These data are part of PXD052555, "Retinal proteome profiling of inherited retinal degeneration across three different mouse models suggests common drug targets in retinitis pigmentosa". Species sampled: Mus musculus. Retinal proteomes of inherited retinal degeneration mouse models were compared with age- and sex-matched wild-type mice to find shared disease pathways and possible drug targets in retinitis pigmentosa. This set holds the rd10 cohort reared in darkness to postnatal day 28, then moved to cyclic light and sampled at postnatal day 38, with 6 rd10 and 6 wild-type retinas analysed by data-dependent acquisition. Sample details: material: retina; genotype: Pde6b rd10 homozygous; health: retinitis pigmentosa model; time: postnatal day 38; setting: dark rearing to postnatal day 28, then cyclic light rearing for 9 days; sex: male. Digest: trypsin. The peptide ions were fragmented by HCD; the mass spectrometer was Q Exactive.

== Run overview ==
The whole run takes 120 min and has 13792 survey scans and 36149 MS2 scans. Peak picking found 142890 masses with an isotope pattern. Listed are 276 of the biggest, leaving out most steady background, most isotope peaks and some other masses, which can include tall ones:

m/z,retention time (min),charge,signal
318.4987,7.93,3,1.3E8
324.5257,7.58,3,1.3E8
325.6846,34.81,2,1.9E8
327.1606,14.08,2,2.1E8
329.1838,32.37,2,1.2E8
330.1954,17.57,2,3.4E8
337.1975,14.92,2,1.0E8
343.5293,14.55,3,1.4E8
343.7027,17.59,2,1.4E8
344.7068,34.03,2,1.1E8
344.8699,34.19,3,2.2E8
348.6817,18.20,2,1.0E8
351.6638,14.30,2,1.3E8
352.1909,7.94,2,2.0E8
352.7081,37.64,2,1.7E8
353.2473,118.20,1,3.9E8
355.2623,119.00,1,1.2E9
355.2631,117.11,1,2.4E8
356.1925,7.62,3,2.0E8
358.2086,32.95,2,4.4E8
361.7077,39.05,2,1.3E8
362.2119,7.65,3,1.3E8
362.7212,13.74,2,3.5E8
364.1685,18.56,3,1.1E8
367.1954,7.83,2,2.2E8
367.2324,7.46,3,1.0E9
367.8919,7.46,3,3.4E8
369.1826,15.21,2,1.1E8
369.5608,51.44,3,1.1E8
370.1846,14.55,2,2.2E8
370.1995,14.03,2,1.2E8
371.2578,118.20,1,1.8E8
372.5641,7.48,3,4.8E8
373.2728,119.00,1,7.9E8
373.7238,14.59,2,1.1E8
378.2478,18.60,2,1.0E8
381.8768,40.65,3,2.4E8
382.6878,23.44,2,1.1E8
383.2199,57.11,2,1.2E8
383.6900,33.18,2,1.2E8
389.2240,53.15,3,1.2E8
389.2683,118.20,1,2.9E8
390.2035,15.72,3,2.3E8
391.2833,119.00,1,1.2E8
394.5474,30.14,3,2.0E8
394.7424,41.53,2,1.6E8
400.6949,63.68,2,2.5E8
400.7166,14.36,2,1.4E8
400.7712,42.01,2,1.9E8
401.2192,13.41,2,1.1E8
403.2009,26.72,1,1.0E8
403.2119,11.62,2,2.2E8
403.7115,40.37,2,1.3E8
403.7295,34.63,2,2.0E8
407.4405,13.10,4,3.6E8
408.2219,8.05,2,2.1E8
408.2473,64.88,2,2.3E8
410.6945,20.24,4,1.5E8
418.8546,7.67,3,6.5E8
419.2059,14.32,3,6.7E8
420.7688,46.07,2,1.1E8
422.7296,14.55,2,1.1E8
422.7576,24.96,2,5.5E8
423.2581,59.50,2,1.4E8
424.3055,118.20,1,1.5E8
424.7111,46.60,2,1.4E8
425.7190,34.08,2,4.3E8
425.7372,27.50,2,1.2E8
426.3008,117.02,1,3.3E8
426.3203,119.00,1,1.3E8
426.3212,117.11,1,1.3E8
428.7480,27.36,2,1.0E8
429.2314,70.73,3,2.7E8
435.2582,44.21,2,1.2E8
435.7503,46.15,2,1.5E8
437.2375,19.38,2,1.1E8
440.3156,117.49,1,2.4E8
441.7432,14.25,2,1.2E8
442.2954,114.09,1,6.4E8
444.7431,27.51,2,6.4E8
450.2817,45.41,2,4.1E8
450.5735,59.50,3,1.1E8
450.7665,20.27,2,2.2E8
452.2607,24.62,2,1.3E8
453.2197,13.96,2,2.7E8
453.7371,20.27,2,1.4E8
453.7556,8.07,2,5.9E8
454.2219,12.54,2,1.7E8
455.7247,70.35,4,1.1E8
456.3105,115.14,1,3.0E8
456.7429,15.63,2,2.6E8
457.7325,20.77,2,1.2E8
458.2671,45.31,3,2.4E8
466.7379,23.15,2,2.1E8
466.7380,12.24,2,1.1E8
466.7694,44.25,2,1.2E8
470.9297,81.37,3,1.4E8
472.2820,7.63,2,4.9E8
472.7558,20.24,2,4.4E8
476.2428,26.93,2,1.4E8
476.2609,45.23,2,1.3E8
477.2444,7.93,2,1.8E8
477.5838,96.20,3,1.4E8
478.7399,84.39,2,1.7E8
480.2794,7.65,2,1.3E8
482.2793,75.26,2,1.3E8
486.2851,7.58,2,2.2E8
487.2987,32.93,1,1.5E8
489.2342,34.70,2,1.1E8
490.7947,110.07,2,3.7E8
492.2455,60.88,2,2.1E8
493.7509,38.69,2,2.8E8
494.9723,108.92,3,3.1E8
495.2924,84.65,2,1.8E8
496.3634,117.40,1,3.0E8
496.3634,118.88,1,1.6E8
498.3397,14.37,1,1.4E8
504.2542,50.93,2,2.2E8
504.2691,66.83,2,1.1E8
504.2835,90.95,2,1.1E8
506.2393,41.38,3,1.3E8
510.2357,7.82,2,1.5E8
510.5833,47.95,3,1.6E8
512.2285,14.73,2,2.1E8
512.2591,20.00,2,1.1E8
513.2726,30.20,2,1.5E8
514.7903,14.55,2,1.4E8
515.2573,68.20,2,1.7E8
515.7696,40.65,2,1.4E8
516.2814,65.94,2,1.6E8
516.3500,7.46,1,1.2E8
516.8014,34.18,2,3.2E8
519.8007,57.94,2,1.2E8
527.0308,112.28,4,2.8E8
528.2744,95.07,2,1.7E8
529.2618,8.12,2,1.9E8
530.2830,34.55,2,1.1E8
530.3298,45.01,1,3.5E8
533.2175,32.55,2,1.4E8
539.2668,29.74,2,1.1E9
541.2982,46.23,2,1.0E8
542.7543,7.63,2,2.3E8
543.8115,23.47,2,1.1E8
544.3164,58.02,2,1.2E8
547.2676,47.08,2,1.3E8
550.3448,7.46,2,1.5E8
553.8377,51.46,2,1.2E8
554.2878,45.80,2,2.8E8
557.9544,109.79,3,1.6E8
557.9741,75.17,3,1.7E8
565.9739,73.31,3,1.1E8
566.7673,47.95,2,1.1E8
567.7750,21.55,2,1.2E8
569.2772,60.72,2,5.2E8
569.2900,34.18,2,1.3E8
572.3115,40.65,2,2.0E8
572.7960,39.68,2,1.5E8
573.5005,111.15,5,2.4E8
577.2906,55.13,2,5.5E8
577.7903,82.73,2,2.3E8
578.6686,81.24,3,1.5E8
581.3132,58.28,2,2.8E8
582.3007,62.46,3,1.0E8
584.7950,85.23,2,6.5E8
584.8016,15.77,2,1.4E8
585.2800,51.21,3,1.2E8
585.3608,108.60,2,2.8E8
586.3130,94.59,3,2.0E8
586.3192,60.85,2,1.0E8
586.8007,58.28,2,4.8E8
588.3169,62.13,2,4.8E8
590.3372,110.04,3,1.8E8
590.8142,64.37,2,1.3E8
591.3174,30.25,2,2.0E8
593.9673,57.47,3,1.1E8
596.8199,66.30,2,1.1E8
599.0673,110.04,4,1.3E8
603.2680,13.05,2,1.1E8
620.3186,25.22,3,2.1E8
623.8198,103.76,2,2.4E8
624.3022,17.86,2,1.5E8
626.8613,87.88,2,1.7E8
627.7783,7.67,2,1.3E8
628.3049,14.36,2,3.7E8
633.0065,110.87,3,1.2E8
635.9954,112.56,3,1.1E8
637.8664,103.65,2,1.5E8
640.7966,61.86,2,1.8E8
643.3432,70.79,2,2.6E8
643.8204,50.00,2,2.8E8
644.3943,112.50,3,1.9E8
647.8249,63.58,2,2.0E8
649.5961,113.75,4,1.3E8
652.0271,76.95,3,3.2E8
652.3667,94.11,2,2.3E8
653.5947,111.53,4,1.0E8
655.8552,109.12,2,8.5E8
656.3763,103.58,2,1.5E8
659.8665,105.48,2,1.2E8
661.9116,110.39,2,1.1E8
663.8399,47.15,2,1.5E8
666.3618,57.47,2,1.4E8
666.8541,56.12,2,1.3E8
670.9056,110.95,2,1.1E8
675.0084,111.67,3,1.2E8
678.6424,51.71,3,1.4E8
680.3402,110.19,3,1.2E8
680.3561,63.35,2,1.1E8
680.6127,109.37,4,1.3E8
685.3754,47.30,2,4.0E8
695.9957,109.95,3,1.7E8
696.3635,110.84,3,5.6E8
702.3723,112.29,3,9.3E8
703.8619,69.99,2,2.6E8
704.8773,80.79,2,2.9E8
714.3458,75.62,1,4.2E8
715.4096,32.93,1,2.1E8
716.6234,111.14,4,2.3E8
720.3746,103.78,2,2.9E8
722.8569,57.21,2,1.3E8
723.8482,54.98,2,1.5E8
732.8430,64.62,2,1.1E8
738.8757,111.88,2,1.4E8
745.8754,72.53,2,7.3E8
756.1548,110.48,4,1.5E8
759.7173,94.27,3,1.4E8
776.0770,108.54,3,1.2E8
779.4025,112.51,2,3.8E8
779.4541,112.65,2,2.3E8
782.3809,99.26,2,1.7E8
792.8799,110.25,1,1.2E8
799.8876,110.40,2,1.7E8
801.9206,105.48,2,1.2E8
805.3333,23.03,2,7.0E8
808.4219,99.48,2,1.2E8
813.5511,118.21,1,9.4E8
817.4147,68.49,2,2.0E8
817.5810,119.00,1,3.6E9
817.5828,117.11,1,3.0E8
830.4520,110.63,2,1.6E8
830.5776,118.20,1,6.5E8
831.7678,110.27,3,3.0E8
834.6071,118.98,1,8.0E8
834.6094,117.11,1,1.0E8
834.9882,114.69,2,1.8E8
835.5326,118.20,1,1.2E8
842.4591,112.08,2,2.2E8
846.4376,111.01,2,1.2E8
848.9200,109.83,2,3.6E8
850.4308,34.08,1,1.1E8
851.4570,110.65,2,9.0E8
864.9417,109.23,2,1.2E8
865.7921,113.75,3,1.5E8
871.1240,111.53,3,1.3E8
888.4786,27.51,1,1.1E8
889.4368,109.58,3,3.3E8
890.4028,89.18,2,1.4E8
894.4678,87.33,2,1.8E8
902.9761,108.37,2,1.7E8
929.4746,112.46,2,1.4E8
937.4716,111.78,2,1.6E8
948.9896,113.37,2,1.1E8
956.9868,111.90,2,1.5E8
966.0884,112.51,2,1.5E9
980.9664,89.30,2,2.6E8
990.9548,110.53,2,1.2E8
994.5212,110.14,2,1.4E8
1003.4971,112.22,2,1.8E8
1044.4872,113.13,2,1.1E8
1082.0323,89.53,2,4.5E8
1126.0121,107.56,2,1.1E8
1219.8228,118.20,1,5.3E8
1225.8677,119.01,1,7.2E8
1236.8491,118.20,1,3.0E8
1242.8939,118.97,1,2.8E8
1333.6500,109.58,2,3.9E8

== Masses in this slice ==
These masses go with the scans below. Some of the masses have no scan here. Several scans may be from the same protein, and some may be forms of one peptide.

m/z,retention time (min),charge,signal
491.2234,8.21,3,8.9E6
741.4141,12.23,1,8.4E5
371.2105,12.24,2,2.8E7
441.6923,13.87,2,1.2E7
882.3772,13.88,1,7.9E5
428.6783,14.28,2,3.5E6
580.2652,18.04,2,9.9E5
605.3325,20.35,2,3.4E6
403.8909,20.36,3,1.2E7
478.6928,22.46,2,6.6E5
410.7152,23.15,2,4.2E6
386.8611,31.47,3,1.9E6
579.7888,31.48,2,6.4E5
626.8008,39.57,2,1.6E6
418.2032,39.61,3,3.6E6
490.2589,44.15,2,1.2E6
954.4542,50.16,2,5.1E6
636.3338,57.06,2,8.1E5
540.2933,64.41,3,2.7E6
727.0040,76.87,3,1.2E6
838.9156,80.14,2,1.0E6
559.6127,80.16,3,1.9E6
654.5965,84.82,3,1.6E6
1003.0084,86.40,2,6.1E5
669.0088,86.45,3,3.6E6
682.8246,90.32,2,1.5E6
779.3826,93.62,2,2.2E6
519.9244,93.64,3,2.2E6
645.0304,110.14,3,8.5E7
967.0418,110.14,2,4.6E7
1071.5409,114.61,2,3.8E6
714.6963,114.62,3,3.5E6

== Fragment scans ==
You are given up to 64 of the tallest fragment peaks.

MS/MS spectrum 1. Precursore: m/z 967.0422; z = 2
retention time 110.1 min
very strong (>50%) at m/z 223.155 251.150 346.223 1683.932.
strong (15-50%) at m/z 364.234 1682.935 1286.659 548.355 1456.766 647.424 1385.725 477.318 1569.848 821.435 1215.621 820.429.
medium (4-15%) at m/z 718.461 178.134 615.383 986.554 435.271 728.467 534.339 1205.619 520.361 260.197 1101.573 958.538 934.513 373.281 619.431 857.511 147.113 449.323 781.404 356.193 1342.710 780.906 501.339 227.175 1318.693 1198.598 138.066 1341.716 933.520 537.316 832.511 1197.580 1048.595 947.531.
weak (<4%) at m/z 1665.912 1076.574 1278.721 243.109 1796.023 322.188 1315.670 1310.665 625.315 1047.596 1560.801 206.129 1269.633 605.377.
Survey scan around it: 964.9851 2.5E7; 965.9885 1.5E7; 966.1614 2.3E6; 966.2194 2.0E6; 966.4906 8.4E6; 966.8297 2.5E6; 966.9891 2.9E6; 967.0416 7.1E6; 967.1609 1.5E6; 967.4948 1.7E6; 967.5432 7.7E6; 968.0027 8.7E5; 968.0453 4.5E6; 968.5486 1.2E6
Top hit: HILLAVANDEELNQLLK - near certain, 99%
Peak identities: 147.113 is y1, 260.197 is y2, 373.281 is y3, 501.339 is y4, 615.383 is y5, 728.467 is y6, 857.511 is y7, 986.554 is y8, 1101.573 is y9, 1215.621 is y10, 1286.659 is y11, 1385.725 is y12, 1456.766 is y13, 1569.848 is y14, 1682.935 is y15, 1796.023 is y16, 251.150 is b2, 364.234 is b3, 477.318 is b4, 548.355 is b5, 647.424 is b6, 718.461 is b7, 832.511 is b8, 947.531 is b9, 1076.574 is b10, 1205.619 is b11, 1318.693 is b12, 1560.801 is b14, 780.906 is b14++, 1198.598 is y10-NH3, 1269.633 is y11-NH3, 1665.912 is y15-NH3, 346.223 is b3-H2O, 223.155 is a2, 449.323 is a4, 520.361 is a5, 619.431 is a6, 227.175 is IL internal, 243.109 is NQ internal, 356.193 is LNQ internal, 781.404 is b14++ isotope, 1683.932 is y15 isotope

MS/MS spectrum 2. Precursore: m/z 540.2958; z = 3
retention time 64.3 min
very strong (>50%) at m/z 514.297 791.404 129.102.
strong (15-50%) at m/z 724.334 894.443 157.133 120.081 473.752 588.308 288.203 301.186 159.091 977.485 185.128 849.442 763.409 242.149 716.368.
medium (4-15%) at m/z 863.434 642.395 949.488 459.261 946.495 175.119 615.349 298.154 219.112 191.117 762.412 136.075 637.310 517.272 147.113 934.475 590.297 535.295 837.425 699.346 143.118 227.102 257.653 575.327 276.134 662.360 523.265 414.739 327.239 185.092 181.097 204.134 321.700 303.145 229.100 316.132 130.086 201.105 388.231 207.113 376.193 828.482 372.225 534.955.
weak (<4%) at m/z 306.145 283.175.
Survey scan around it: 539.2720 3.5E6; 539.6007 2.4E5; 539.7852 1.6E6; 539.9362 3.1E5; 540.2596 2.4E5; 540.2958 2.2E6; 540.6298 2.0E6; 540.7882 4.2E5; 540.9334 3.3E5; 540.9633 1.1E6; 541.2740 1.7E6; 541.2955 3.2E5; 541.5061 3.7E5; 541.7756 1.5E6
Top hit: YRALASEWKPEIR - near certain, 99%
Peak identities: 175.119 is y1, 288.203 is y2, 514.297 is y4, 257.653 is y4++, 642.395 is y5, 321.700 is y5++, 414.739 is y6++, 575.327 is b5, 662.360 is b6, 791.404 is b7, 977.485 is b8, 303.145 is b2-NH3, 763.409 is a7, 949.488 is a8, 136.075 is immonium Y, 159.091 is immonium W
Likely also present: FAFQAEVNR/2 at m/z 541.27, with 219.112 is b2, 388.231 is y3, 517.272 is y4, 588.308 is y5, 716.368 is y6, 863.434 is y7, 934.475 is y8

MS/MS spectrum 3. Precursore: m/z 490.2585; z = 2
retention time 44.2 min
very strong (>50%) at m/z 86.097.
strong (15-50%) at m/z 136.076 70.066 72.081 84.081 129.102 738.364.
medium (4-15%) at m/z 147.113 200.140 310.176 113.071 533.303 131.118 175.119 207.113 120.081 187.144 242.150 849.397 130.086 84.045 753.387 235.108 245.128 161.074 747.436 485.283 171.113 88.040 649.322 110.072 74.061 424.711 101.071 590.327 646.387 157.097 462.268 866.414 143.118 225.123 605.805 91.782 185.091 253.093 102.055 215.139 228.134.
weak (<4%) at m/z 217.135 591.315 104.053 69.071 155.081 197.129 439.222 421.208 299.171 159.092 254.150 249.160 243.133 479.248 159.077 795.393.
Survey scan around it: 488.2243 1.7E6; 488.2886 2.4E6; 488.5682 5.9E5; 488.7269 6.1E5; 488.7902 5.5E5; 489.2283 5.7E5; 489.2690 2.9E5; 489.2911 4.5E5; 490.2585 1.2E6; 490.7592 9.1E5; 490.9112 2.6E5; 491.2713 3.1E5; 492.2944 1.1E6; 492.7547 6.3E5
Top hit: IQGIEEYK - near certain, 99%
Peak identities: 147.113 is y1, 310.176 is y2, 439.222 is y3, 738.364 is y6, 242.150 is b2, 299.171 is b3, 129.102 is y1-H2O, 130.086 is y1-NH3, 421.208 is y3-H2O, 849.397 is y7-NH3, 424.711 is y7-H2O++, 225.123 is b2-NH3, 84.045 is immonium E-H2O, 84.081 is immonium K-NH3, 86.097 is immonium L/I, 101.071 is immonium Q, 102.055 is immonium E, 136.076 is immonium Y

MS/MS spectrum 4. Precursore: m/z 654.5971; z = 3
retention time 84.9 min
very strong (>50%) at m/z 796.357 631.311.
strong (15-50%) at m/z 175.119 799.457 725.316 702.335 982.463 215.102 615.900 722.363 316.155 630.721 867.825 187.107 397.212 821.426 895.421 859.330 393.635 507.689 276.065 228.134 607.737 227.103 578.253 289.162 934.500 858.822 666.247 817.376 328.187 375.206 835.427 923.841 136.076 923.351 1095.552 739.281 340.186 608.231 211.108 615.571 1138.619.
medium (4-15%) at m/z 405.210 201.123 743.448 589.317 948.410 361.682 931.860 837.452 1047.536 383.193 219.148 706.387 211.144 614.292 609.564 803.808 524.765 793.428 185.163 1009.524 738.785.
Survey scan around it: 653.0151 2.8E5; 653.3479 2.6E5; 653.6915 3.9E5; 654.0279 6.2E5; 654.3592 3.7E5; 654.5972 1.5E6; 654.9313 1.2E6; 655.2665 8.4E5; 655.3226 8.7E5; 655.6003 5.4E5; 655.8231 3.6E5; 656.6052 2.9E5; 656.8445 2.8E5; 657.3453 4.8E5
Top hit: VQEEFDIDMDAPETER plus a calcium ion in place of two protons (+37.947 Da), site not determined - very likely, 90%
Peak identities: 175.119 is y1, 405.210 is y3, 631.311 is y5, 316.155 is y5++, 702.335 is y6, 817.376 is y7, 948.410 is y8, 607.737 is y10++, 738.785 is y12++, 867.825 is y14++, 931.860 is y15++, 228.134 is b2, 858.822 is y14-H2O++, 923.351 is y15-NH3++, 211.108 is b2-NH3, 739.281 is y12++ isotope, 859.330 is y14-H2O++ isotope

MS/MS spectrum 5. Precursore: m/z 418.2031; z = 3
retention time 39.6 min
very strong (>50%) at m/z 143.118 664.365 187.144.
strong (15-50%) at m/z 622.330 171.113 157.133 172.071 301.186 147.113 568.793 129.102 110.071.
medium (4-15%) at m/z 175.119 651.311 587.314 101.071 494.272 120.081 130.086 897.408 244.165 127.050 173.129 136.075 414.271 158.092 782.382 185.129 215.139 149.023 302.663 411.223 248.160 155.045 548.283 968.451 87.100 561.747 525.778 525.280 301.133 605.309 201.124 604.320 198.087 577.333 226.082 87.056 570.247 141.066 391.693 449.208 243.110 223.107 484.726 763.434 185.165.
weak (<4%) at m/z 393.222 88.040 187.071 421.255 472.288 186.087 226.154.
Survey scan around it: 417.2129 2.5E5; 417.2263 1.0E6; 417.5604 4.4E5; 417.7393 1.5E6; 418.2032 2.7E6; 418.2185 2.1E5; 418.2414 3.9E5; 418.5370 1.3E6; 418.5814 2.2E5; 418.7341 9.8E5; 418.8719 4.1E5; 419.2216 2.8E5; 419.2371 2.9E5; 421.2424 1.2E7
Top hit: LGNADSFHYTK - near certain, 99%
Peak identities: 147.113 is y1, 248.160 is y2, 411.223 is y3, 548.283 is y4, 782.382 is y6, 391.693 is y6++, 897.408 is y7, 449.208 is y7++, 968.451 is y8, 484.726 is y8++, 171.113 is b2, 129.102 is y1-H2O, 130.086 is y1-NH3, 561.747 is y10-NH3++, 143.118 is a2, 243.110 is GNA internal, 87.056 is immonium N, 88.040 is immonium D, 110.071 is immonium H, 120.081 is immonium F, 136.075 is immonium Y
Likely also present: AVSYLGPK/2 at m/z 417.74, with 244.165 is y2, 301.186 is y3, 414.271 is y4, 577.333 is y5, 664.365 is y6, 763.434 is y7

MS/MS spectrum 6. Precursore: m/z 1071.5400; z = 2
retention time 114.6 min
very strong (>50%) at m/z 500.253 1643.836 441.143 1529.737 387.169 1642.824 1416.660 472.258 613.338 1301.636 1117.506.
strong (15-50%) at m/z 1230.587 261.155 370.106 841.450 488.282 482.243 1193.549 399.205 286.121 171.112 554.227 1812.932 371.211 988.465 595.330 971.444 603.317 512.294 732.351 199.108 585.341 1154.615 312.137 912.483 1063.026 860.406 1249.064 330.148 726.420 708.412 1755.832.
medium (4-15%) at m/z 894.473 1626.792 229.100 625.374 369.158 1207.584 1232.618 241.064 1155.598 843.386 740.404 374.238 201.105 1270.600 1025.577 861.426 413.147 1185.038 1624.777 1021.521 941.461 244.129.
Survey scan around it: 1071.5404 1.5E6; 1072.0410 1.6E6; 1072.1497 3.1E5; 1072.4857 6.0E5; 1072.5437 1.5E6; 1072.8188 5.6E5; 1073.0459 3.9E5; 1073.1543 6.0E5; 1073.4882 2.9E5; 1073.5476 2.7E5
Top hit: TPMGIILDALEQQEDNINK - near certain, 99%
Peak identities: 261.155 is y2, 374.238 is y3, 488.282 is y4, 603.317 is y5, 732.351 is y6, 860.406 is y7, 988.465 is y8, 1117.506 is y9, 1230.587 is y10, 1301.636 is y11, 1416.660 is y12, 1529.737 is y13, 1642.824 is y14, 1812.932 is y16, 199.108 is b2, 330.148 is b3, 387.169 is b4, 500.253 is b5, 613.338 is b6, 726.420 is b7, 841.450 is b8, 912.483 is b9, 1025.577 is b10, 1154.615 is b11, 244.129 is y2-NH3, 843.386 is y7-NH3, 971.444 is y8-NH3, 312.137 is b3-H2O, 369.158 is b4-H2O, 482.243 is b5-H2O, 595.330 is b6-H2O, 708.412 is b7-H2O, 894.473 is b9-H2O, 171.112 is a2, 472.258 is a5, 585.341 is a6, 1063.026 is parent-NH3++, 201.105 is PM-CO internal, 229.100 is PM internal, 286.121 is PMG internal, 399.205 is PMGI internal, 625.374 is PMGIIL internal, 1643.836 is y14 isotope

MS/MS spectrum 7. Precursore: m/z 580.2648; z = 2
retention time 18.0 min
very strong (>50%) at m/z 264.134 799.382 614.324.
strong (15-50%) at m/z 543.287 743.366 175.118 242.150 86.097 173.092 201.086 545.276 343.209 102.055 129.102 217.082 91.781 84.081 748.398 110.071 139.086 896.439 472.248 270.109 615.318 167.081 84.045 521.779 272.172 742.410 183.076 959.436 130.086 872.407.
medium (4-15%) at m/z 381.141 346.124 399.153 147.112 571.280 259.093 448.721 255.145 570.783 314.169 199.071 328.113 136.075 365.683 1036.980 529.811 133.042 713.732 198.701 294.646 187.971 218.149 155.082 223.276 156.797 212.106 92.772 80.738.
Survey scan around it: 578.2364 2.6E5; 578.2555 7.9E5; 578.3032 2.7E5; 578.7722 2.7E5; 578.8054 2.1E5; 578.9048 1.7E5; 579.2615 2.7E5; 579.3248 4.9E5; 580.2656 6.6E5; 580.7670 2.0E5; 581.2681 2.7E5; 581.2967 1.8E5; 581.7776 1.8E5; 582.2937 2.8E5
Top hit: EASEEAAEAPR - near certain, 99%
Peak identities: 175.118 is y1, 272.172 is y2, 343.209 is y3, 472.248 is y4, 543.287 is y5, 614.324 is y6, 743.366 is y7, 872.407 is y8, 959.436 is y9, 201.086 is b2, 255.145 is y2-NH3, 183.076 is b2-H2O, 270.109 is b3-H2O, 399.153 is b4-H2O, 102.055 is a1, 173.092 is a2, 328.113 is SEE-H2O internal, 346.124 is SEE internal, 84.045 is immonium E-H2O

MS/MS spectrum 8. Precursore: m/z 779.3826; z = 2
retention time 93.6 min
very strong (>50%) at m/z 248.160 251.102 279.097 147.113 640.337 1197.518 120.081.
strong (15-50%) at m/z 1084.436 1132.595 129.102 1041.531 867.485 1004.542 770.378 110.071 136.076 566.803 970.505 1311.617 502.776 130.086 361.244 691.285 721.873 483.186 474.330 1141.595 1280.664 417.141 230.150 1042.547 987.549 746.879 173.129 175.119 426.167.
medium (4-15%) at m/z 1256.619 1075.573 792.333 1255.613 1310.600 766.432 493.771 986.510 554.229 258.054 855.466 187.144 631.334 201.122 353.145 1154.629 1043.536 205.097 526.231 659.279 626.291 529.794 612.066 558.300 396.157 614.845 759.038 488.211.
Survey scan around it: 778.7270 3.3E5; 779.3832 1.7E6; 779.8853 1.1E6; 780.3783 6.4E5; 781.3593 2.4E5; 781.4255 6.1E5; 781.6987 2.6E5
Top hit: DYFGAHTYELLTK - near certain, 99%
Peak identities: 147.113 is y1, 248.160 is y2, 361.244 is y3, 474.330 is y4, 766.432 is y6, 867.485 is y7, 1004.542 is y8, 502.776 is y8++, 1075.573 is y9, 1132.595 is y10, 566.803 is y10++, 640.337 is y11++, 721.873 is y12++, 279.097 is b2, 426.167 is b3, 483.186 is b4, 554.229 is b5, 691.285 is b6, 792.333 is b7, 1084.436 is b9, 1197.518 is b10, 1310.600 is b11, 129.102 is y1-H2O, 130.086 is y1-NH3, 230.150 is y2-H2O, 493.771 is y8-H2O++, 558.300 is y10-NH3++, 631.334 is y11-H2O++, 251.102 is a2, 526.231 is a5, 770.378 is parent-H2O++, 205.097 is FG internal, 110.071 is immonium H, 120.081 is immonium F, 136.076 is immonium Y

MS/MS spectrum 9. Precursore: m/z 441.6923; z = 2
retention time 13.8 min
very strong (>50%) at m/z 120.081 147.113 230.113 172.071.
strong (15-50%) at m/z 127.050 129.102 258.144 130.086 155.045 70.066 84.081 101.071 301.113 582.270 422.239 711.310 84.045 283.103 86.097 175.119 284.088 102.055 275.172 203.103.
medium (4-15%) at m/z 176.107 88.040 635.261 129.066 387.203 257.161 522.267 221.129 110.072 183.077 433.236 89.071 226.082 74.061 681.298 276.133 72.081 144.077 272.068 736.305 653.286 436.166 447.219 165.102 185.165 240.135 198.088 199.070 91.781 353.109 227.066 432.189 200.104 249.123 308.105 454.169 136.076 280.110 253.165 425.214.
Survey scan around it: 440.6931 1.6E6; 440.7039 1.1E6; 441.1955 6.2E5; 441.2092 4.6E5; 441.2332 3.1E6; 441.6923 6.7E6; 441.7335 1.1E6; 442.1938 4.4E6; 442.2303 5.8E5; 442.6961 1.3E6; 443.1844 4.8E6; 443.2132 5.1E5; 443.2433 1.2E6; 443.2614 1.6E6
Top hit: GNEC[+57.0215]FQK - near certain, 99%
Peak identities: 147.113 is y1, 275.172 is y2, 422.239 is y3, 582.270 is y4, 711.310 is y5, 172.071 is b2, 301.113 is b3, 129.102 is y1-H2O, 130.086 is y1-NH3, 257.161 is y2-H2O, 258.144 is y2-NH3, 155.045 is b2-NH3, 283.103 is b3-H2O, 284.088 is b3-NH3, 144.077 is a2, 276.133 is FQ internal, 280.110 is C[+57.0215]F-CO internal, 308.105 is C[+57.0215]F internal, 436.166 is C[+57.0215]FQ internal, 84.045 is immonium E-H2O, 84.081 is immonium K-NH3, 101.071 is immonium Q, 102.055 is immonium E, 120.081 is immonium F

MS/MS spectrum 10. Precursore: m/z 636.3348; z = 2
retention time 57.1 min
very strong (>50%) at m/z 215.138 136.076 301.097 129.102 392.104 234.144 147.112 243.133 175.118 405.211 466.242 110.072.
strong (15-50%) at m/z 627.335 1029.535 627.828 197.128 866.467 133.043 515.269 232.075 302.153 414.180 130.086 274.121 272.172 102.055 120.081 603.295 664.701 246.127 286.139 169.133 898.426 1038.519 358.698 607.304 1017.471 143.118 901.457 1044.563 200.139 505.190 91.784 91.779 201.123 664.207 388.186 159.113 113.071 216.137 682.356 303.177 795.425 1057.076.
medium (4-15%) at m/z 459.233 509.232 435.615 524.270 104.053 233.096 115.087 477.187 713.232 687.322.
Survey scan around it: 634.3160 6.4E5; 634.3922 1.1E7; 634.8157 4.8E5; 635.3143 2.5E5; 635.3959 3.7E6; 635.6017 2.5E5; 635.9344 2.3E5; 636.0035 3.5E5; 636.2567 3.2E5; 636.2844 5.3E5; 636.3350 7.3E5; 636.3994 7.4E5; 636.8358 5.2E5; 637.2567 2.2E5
Top hit: ELYALRYESK - near certain, 99%
Peak identities: 147.112 is y1, 234.144 is y2, 682.356 is y5, 795.425 is y6, 866.467 is y7, 1029.535 is y8, 515.269 is y8++, 243.133 is b2, 1038.519 is b8, 129.102 is y1-H2O, 130.086 is y1-NH3, 216.137 is y2-H2O, 388.186 is b3-H2O, 102.055 is a1, 215.138 is a2, 627.335 is parent-H2O++, 136.076 is immonium Y

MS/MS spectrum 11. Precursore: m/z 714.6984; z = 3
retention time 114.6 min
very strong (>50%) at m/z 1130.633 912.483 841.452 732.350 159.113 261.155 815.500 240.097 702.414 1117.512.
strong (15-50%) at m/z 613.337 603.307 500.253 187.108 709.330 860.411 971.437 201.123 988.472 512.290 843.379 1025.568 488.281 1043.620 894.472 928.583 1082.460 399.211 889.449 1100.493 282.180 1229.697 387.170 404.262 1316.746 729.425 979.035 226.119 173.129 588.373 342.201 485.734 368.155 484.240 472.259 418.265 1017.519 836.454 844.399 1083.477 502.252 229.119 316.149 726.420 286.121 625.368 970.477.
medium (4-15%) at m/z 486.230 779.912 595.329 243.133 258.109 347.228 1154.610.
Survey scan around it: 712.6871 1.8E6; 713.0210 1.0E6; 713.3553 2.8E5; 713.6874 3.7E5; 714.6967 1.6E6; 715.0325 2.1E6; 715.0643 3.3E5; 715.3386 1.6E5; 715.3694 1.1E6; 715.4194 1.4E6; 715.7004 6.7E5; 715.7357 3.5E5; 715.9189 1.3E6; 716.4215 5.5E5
The same neutral mass as scan 6, in a different charge state and at about the same time. Shared peaks include scan 6's b11, y2, y4, y5, y6, y7, y8 and y9.
Top hit: TPMGIILDALEQQEDNINK - near certain, 99%
Peak identities: 261.155 is y2, 488.281 is y4, 603.307 is y5, 732.350 is y6, 860.411 is y7, 988.472 is y8, 1117.512 is y9, 387.170 is b4, 500.253 is b5, 613.337 is b6, 726.420 is b7, 841.452 is b8, 912.483 is b9, 1025.568 is b10, 1154.610 is b11, 843.379 is y7-NH3, 971.437 is y8-NH3, 485.734 is y8-H2O++, 486.230 is y8-NH3++, 1100.493 is y9-NH3, 595.329 is b6-H2O, 894.472 is b9-H2O, 472.259 is a5, 201.123 is LD-CO internal, 229.119 is LD internal, 240.097 is EQ-H2O internal, 243.133 is LE internal, 258.109 is EQ internal, 286.121 is PMG internal, 342.201 is ILD internal, 512.290 is PMGII internal

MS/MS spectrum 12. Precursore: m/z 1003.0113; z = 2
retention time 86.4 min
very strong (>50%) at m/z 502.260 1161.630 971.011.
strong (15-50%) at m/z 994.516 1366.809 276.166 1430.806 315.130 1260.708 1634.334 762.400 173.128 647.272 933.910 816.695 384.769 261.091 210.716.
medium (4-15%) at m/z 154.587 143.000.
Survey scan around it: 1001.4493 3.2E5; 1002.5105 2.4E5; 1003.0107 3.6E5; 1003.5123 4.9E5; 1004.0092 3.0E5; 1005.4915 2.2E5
Top hit: EANMEGIVTIM[+15.9949]GLKPETR - very likely, 90%
Peak identities: 276.166 is y2, 502.260 is y4, 1161.630 is y10, 1260.708 is y11, 1430.806 is y13, 315.130 is b3, 1366.809 is y13-CH4SO, 971.011 is parent-CH4SO++, 261.091 is ME internal

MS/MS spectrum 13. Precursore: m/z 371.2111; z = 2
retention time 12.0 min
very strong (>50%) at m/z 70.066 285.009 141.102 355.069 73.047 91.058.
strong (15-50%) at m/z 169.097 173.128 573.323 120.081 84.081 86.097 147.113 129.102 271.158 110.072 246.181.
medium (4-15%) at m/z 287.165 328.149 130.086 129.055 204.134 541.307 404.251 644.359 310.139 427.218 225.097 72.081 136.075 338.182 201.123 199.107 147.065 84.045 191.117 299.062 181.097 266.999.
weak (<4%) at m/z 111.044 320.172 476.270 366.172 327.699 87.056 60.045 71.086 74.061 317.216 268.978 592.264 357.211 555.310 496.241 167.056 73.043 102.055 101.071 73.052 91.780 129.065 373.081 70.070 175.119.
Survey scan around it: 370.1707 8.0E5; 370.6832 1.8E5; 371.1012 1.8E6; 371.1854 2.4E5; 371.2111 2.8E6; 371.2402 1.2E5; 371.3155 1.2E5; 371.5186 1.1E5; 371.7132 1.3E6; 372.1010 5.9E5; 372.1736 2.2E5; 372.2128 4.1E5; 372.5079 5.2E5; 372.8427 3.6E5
Top hit: PAPTEVK - very likely, 95%
Peak identities: 147.113 is y1, 246.181 is y2, 476.270 is y4, 573.323 is y5, 287.165 is y5++, 644.359 is y6, 169.097 is b2, 496.241 is b5, 129.102 is y1-H2O, 130.086 is y1-NH3, 357.211 is y3-H2O, 555.310 is y5-H2O, 141.102 is a2, 310.139 is PTE-H2O internal, 328.149 is PTE internal, 427.218 is PTEV internal, 70.066 is immonium P, 72.081 is immonium V, 74.061 is immonium T, 84.045 is immonium E-H2O, 84.081 is immonium K-NH3, 102.055 is immonium E

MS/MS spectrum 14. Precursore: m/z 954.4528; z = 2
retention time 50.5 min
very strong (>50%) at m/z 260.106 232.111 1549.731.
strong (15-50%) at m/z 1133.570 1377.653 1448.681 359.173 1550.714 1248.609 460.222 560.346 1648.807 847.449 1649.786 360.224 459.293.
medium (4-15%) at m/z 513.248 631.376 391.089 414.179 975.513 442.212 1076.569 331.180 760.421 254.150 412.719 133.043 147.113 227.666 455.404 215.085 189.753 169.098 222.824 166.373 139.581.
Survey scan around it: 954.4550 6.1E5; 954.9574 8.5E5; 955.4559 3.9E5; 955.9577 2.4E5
Top hit: C[+57.0215]VVTAEDGTQSEATVNVK - near certain, 99%
Peak identities: 147.113 is y1, 360.224 is y3, 459.293 is y4, 560.346 is y5, 631.376 is y6, 760.421 is y7, 847.449 is y8, 975.513 is y9, 1076.569 is y10, 1133.570 is y11, 1248.609 is y12, 1377.653 is y13, 1448.681 is y14, 1549.731 is y15, 1648.807 is y16, 260.106 is b2, 359.173 is b3, 460.222 is b4, 442.212 is b4-H2O, 513.248 is b5-H2O, 133.043 is a1, 232.111 is a2, 331.180 is a3

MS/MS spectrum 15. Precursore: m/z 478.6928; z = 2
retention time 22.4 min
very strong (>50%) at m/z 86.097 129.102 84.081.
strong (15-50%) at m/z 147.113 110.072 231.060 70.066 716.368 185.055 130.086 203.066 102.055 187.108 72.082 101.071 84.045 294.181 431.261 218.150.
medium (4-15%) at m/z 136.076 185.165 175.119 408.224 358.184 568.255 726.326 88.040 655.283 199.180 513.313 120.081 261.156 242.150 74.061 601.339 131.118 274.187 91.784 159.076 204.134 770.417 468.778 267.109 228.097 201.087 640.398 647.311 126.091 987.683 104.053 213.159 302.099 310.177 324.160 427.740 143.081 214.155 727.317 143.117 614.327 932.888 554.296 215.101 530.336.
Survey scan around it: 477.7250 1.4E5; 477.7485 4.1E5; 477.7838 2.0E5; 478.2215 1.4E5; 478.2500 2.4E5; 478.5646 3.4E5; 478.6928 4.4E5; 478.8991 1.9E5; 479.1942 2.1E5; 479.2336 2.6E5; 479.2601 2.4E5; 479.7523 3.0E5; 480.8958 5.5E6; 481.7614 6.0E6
Top hit: DDASC[+57.0215]FGGK - near certain, 99%
Peak identities: 147.113 is y1, 204.134 is y2, 261.156 is y3, 408.224 is y4, 568.255 is y5, 655.283 is y6, 726.326 is y7, 231.060 is b2, 302.099 is b3, 129.102 is y1-H2O, 130.086 is y1-NH3, 187.108 is y2-NH3, 88.040 is a1, 203.066 is a2, 84.081 is immonium K-NH3, 120.081 is immonium F

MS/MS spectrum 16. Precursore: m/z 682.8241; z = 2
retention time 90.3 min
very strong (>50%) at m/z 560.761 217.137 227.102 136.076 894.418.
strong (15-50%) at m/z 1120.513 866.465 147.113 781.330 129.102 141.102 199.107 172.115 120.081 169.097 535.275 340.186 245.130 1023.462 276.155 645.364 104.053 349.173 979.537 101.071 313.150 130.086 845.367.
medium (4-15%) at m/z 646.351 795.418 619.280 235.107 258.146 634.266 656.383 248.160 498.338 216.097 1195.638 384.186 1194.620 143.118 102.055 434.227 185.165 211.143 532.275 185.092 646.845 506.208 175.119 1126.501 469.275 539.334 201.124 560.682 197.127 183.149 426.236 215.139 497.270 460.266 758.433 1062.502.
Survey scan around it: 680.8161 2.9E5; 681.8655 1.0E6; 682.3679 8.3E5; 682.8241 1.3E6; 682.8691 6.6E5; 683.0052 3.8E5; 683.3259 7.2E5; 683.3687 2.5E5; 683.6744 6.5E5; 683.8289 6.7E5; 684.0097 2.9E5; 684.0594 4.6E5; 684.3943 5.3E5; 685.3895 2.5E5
Top hit: MLPELFQDDEK - near certain, 99%
Peak identities: 147.113 is y1, 276.155 is y2, 506.208 is y4, 634.266 is y5, 781.330 is y6, 894.418 is y7, 1023.462 is y8, 1120.513 is y9, 560.761 is y9++, 245.130 is b2, 129.102 is y1-H2O, 130.086 is y1-NH3, 258.146 is y2-H2O, 217.137 is a2, 340.186 is LPE internal, 101.071 is immonium Q, 102.055 is immonium E, 104.053 is immonium M, 120.081 is immonium F
Likely also present: APSQLALFSVSDK/2 at m/z 681.87, with 169.097 is b2, 349.173 is y3, 384.186 is b4, 497.270 is b5, 795.418 is y7, 866.465 is y8, 979.537 is y9

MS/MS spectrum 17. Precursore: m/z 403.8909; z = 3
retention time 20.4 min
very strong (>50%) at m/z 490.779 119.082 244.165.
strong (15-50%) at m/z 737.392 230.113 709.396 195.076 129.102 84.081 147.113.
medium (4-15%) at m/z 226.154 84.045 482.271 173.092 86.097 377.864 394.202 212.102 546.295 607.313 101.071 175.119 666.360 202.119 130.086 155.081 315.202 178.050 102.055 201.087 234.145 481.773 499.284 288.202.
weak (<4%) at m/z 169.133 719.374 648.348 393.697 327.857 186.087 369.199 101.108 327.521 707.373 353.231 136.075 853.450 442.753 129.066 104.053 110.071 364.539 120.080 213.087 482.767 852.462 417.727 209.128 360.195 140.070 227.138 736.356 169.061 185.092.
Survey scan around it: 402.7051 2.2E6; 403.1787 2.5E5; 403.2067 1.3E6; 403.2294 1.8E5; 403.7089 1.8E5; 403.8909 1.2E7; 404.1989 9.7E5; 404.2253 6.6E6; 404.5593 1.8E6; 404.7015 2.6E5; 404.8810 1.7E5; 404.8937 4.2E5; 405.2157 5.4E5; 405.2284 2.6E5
Top hit: TQPVREPSAPK - near certain, 99%
Peak identities: 147.113 is y1, 244.165 is y2, 315.202 is y3, 499.284 is y5, 490.779 is y9++, 327.521 is y9+++, 230.113 is b2, 129.102 is y1-H2O, 130.086 is y1-NH3, 226.154 is y2-H2O, 227.138 is y2-NH3, 481.773 is y9-H2O++, 482.271 is y9-NH3++, 546.295 is y10-NH3++, 212.102 is b2-H2O, 213.087 is b2-NH3, 202.119 is a2, 185.092 is PS internal, 353.231 is PVR internal, 666.360 is PVREPS internal, 84.045 is immonium E-H2O, 84.081 is immonium K-NH3, 101.071 is immonium Q, 101.108 is immonium K, 102.055 is immonium E, 327.857 is y9+++ isotope

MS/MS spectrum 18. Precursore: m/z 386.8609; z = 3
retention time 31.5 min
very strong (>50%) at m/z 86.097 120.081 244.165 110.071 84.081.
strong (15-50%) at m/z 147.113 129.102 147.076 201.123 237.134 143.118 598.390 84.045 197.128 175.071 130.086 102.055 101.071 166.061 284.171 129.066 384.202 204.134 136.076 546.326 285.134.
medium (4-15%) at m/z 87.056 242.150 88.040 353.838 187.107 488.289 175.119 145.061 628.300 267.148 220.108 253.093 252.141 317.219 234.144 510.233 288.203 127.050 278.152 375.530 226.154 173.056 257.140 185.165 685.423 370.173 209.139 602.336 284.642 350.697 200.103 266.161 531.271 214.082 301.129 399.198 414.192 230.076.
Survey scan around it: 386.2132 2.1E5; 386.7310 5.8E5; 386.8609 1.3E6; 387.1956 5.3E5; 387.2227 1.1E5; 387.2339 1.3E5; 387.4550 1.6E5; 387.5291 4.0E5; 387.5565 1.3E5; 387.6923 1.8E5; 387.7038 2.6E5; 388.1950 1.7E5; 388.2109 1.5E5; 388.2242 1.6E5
Top hit: VHFFTQDHK - near certain, 99%
Peak identities: 147.113 is y1, 284.171 is y2, 399.198 is y3, 200.103 is y3++, 628.300 is y5, 353.838 is y8+++, 237.134 is b2, 384.202 is b3, 531.271 is b4, 129.102 is y1-H2O, 130.086 is y1-NH3, 266.161 is y2-H2O, 267.148 is y2-NH3, 510.233 is y4-NH3, 209.139 is a2, 84.045 is immonium Q-NH3, 84.081 is immonium K-NH3, 88.040 is immonium D, 101.071 is immonium Q, 110.071 is immonium H, 120.081 is immonium F

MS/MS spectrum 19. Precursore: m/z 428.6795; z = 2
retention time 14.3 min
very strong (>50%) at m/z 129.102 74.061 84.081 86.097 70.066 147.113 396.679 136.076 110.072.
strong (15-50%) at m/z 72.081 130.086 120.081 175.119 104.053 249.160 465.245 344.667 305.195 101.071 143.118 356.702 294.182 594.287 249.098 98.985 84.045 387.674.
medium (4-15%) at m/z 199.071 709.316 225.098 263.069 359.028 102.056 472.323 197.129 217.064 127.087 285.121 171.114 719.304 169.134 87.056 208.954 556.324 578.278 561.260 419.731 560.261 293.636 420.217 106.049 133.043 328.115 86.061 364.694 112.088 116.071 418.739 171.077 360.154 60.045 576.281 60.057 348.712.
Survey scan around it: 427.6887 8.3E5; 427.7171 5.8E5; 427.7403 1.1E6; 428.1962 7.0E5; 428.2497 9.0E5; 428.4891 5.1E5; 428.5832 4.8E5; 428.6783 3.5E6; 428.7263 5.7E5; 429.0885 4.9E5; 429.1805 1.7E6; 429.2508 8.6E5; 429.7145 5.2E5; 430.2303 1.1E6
Top hit: M[+15.9949]DEGNFK - near certain, 99%
Peak identities: 147.113 is y1, 294.182 is y2, 465.245 is y4, 594.287 is y5, 709.316 is y6, 263.069 is b2, 129.102 is y1-H2O, 130.086 is y1-NH3, 576.281 is y5-H2O, 199.071 is b2-CH4SO, 328.115 is b3-CH4SO, 396.679 is parent-CH4SO++, 84.045 is immonium E-H2O, 84.081 is immonium K-NH3, 87.056 is immonium N, 102.056 is immonium E, 104.053 is immonium M, 120.081 is immonium F

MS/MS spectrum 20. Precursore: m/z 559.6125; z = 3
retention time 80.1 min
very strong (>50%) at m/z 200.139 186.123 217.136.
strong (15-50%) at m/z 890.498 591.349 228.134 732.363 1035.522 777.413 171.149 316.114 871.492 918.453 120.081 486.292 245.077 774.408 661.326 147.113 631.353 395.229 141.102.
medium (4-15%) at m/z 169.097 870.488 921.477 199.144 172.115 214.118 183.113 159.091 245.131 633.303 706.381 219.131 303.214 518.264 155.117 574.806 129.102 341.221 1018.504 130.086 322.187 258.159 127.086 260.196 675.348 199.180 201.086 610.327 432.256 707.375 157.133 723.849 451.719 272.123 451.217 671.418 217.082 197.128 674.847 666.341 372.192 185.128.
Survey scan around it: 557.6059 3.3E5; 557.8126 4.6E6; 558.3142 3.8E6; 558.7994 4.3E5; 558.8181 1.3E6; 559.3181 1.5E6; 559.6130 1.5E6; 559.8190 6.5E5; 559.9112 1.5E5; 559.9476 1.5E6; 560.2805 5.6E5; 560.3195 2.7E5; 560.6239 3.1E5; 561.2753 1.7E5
Top hit: NVDEAINFINDREK - near certain, 99%
Peak identities: 147.113 is y1, 432.256 is y3, 661.326 is y5, 774.408 is y6, 921.477 is y7, 1035.522 is y8, 518.264 is y8++, 574.806 is y9++, 610.327 is y10++, 674.847 is y11++, 732.363 is y12++, 214.118 is b2, 129.102 is y1-H2O, 130.086 is y1-NH3, 723.849 is y12-NH3++, 186.123 is a2, 316.114 is DEA internal, 120.081 is immonium F, 675.348 is y11++ isotope

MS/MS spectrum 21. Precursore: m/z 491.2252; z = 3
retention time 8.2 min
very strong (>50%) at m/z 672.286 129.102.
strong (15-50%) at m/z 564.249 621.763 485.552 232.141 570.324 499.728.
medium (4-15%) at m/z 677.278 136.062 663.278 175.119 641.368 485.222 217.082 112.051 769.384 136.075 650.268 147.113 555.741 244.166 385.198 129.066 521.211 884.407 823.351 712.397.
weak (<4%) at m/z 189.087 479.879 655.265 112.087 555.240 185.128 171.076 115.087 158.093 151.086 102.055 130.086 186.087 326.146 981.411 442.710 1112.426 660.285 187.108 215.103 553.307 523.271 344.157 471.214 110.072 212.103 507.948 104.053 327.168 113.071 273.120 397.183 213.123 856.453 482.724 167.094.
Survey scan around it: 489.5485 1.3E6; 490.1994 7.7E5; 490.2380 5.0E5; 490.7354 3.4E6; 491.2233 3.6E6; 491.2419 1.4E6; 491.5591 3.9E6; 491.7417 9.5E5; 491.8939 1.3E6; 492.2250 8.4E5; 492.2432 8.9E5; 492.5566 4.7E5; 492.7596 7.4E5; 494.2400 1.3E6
Top hit: KTDEGTYRC[+57.0215]EGR - near certain, 99%
Peak identities: 175.119 is y1, 232.141 is y2, 521.211 is y4, 471.214 is y7++, 499.728 is y8++, 564.249 is y9++, 621.763 is y10++, 672.286 is y11++, 158.093 is y1-NH3, 344.157 is y3-NH3, 660.285 is y5-NH3, 823.351 is y6-NH3, 555.240 is y9-H2O++, 555.741 is y9-NH3++, 663.278 is y11-H2O++, 213.123 is b2-NH3, 327.168 is b3-H2O, 485.222 is parent-H2O+++, 485.552 is parent-NH3+++, 189.087 is TD-CO internal, 217.082 is TD internal, 102.055 is immonium E, 112.087 is immonium R-NH3, 136.075 is immonium Y

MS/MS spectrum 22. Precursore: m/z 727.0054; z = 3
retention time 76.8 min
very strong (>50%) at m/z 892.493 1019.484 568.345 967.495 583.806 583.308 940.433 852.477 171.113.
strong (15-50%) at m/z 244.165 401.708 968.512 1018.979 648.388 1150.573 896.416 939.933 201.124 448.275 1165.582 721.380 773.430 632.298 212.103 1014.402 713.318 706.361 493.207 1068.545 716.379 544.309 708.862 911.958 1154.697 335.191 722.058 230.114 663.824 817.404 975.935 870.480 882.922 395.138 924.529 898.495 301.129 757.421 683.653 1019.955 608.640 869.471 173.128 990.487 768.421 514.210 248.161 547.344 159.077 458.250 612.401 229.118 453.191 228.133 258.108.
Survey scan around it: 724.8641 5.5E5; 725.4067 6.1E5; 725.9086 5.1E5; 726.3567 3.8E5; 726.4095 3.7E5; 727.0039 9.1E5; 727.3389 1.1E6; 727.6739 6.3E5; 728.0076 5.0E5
Top hit: AASADSTTEGTPTDGFTVLSTK, carrying a sodium ion in place of a proton (+21.982 Da) at an undetermined site - very likely, 90%
Peak identities: 248.161 is y2, 335.191 is y3, 448.275 is y4, 547.344 is y5, 648.388 is y6, 852.477 is y8, 967.495 is y9, 1068.545 is y10, 583.308 is y11++, 939.933 is y18++, 1018.979 is y20++, 230.114 is b3, 1014.402 is b11, 212.103 is b3-H2O, 583.806 is y11++ isotope, 940.433 is y18++ isotope, 1019.484 is y20++ isotope

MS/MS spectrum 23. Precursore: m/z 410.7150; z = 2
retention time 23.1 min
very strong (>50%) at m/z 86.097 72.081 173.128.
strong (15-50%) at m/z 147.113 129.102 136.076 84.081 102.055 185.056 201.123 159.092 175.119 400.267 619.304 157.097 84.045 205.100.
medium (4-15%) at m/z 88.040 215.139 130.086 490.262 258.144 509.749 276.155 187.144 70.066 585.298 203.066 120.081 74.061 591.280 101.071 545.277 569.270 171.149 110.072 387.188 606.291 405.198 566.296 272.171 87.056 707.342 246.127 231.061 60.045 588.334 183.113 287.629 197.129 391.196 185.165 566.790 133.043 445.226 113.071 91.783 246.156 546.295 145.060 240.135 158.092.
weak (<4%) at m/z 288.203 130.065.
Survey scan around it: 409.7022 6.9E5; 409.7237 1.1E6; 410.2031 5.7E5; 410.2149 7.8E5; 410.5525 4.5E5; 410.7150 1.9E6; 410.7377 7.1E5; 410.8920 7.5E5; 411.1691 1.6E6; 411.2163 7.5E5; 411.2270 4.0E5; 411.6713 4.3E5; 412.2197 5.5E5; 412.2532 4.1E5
Top hit: TMQALEK - likely, 65%
Peak identities: 147.113 is y1, 276.155 is y2, 588.334 is y5, 545.277 is b5, 129.102 is y1-H2O, 130.086 is y1-NH3, 258.144 is y2-H2O, 74.061 is a1, 205.100 is a2, 84.045 is immonium E-H2O, 84.081 is immonium K-NH3, 86.097 is immonium L/I, 101.071 is immonium Q, 102.055 is immonium E

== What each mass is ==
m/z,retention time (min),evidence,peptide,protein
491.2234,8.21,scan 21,KTDEGTYRC[+57.0215]EGR,Ncam1
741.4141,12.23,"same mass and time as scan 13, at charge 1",PAPTEVK,Ncam1
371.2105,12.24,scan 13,PAPTEVK,Ncam1
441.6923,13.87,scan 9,GNEC[+57.0215]FQK,Stip1
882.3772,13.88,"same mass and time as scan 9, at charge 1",GNEC[+57.0215]FQK,Stip1
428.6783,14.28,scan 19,M[+15.9949]DEGNFK,Ncam1
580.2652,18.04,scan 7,EASEEAAEAPR,Clic6
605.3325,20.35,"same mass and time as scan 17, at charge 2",TQPVREPSAPK,Ncam1
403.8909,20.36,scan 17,TQPVREPSAPK,Ncam1
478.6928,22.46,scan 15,DDASC[+57.0215]FGGK,Arvcf
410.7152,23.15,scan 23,TMQALEK (uncertain),"Vps28 (or a close relative), if the peptide is right"
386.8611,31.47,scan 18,VHFFTQDHK,Ppm1a
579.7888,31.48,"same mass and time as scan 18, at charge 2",VHFFTQDHK,Ppm1a
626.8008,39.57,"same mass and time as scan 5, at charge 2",LGNADSFHYTK,Myo5a
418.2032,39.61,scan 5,LGNADSFHYTK,Myo5a
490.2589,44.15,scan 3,IQGIEEYK,Dync1li1
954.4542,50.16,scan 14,C[+57.0215]VVTAEDGTQSEATVNVK,Ncam1
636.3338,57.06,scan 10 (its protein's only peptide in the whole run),ELYALRYESK,Psmf1 (rests on one peptide)
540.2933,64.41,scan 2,YRALASEWKPEIR,Ncam1
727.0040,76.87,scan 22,"AASADSTTEGTPTDGFTVLSTK and a sodium ion in place of a proton (+21.982 Da), position not fixed by the fragments",Macroh2a1
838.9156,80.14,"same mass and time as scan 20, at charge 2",NVDEAINFINDREK,Aldh3a2
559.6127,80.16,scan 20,NVDEAINFINDREK,Aldh3a2
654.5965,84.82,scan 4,"VQEEFDIDMDAPETER and a calcium ion in place of two protons (+37.947 Da), position not fixed by the fragments",Pcp4
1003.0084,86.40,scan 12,EANMEGIVTIM[+15.9949]GLKPETR,Ncam1
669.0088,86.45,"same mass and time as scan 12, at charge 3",EANMEGIVTIM[+15.9949]GLKPETR,Ncam1
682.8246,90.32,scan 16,MLPELFQDDEK,Myo5a
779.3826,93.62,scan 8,DYFGAHTYELLTK,Pgd
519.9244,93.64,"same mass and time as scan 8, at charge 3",DYFGAHTYELLTK,Pgd
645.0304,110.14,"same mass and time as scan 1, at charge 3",HILLAVANDEELNQLLK,Macroh2a1 (or a close relative)
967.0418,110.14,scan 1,HILLAVANDEELNQLLK,Macroh2a1 (or a close relative)
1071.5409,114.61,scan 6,TPMGIILDALEQQEDNINK,Arl6ip5
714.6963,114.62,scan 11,TPMGIILDALEQQEDNINK,Arl6ip5

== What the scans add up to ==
- Scans 1 and 22: 2 peptides of Core histone macro-H2A.1 (Macroh2a1, Q9QZQ8). These scans cover residues 80-96 and 168-189 of its 369 residues. 1 of the peptides could also come from a close relative.
- Scans 2, 12, 13, 14, 17, 19 and 21: 7 peptides of Neural cell adhesion molecule 1 (Ncam1, P13595). These scans cover residues 96-113, 181-192, 555-572, 596-606, 639-651, 1023-1029 and 1093-1099 of its 1115 residues.
- Scans 5 and 16: 2 peptides of Unconventional myosin-Va (Myo5a, Q99104). These scans cover residues 279-289 and 587-597 of its 1853 residues.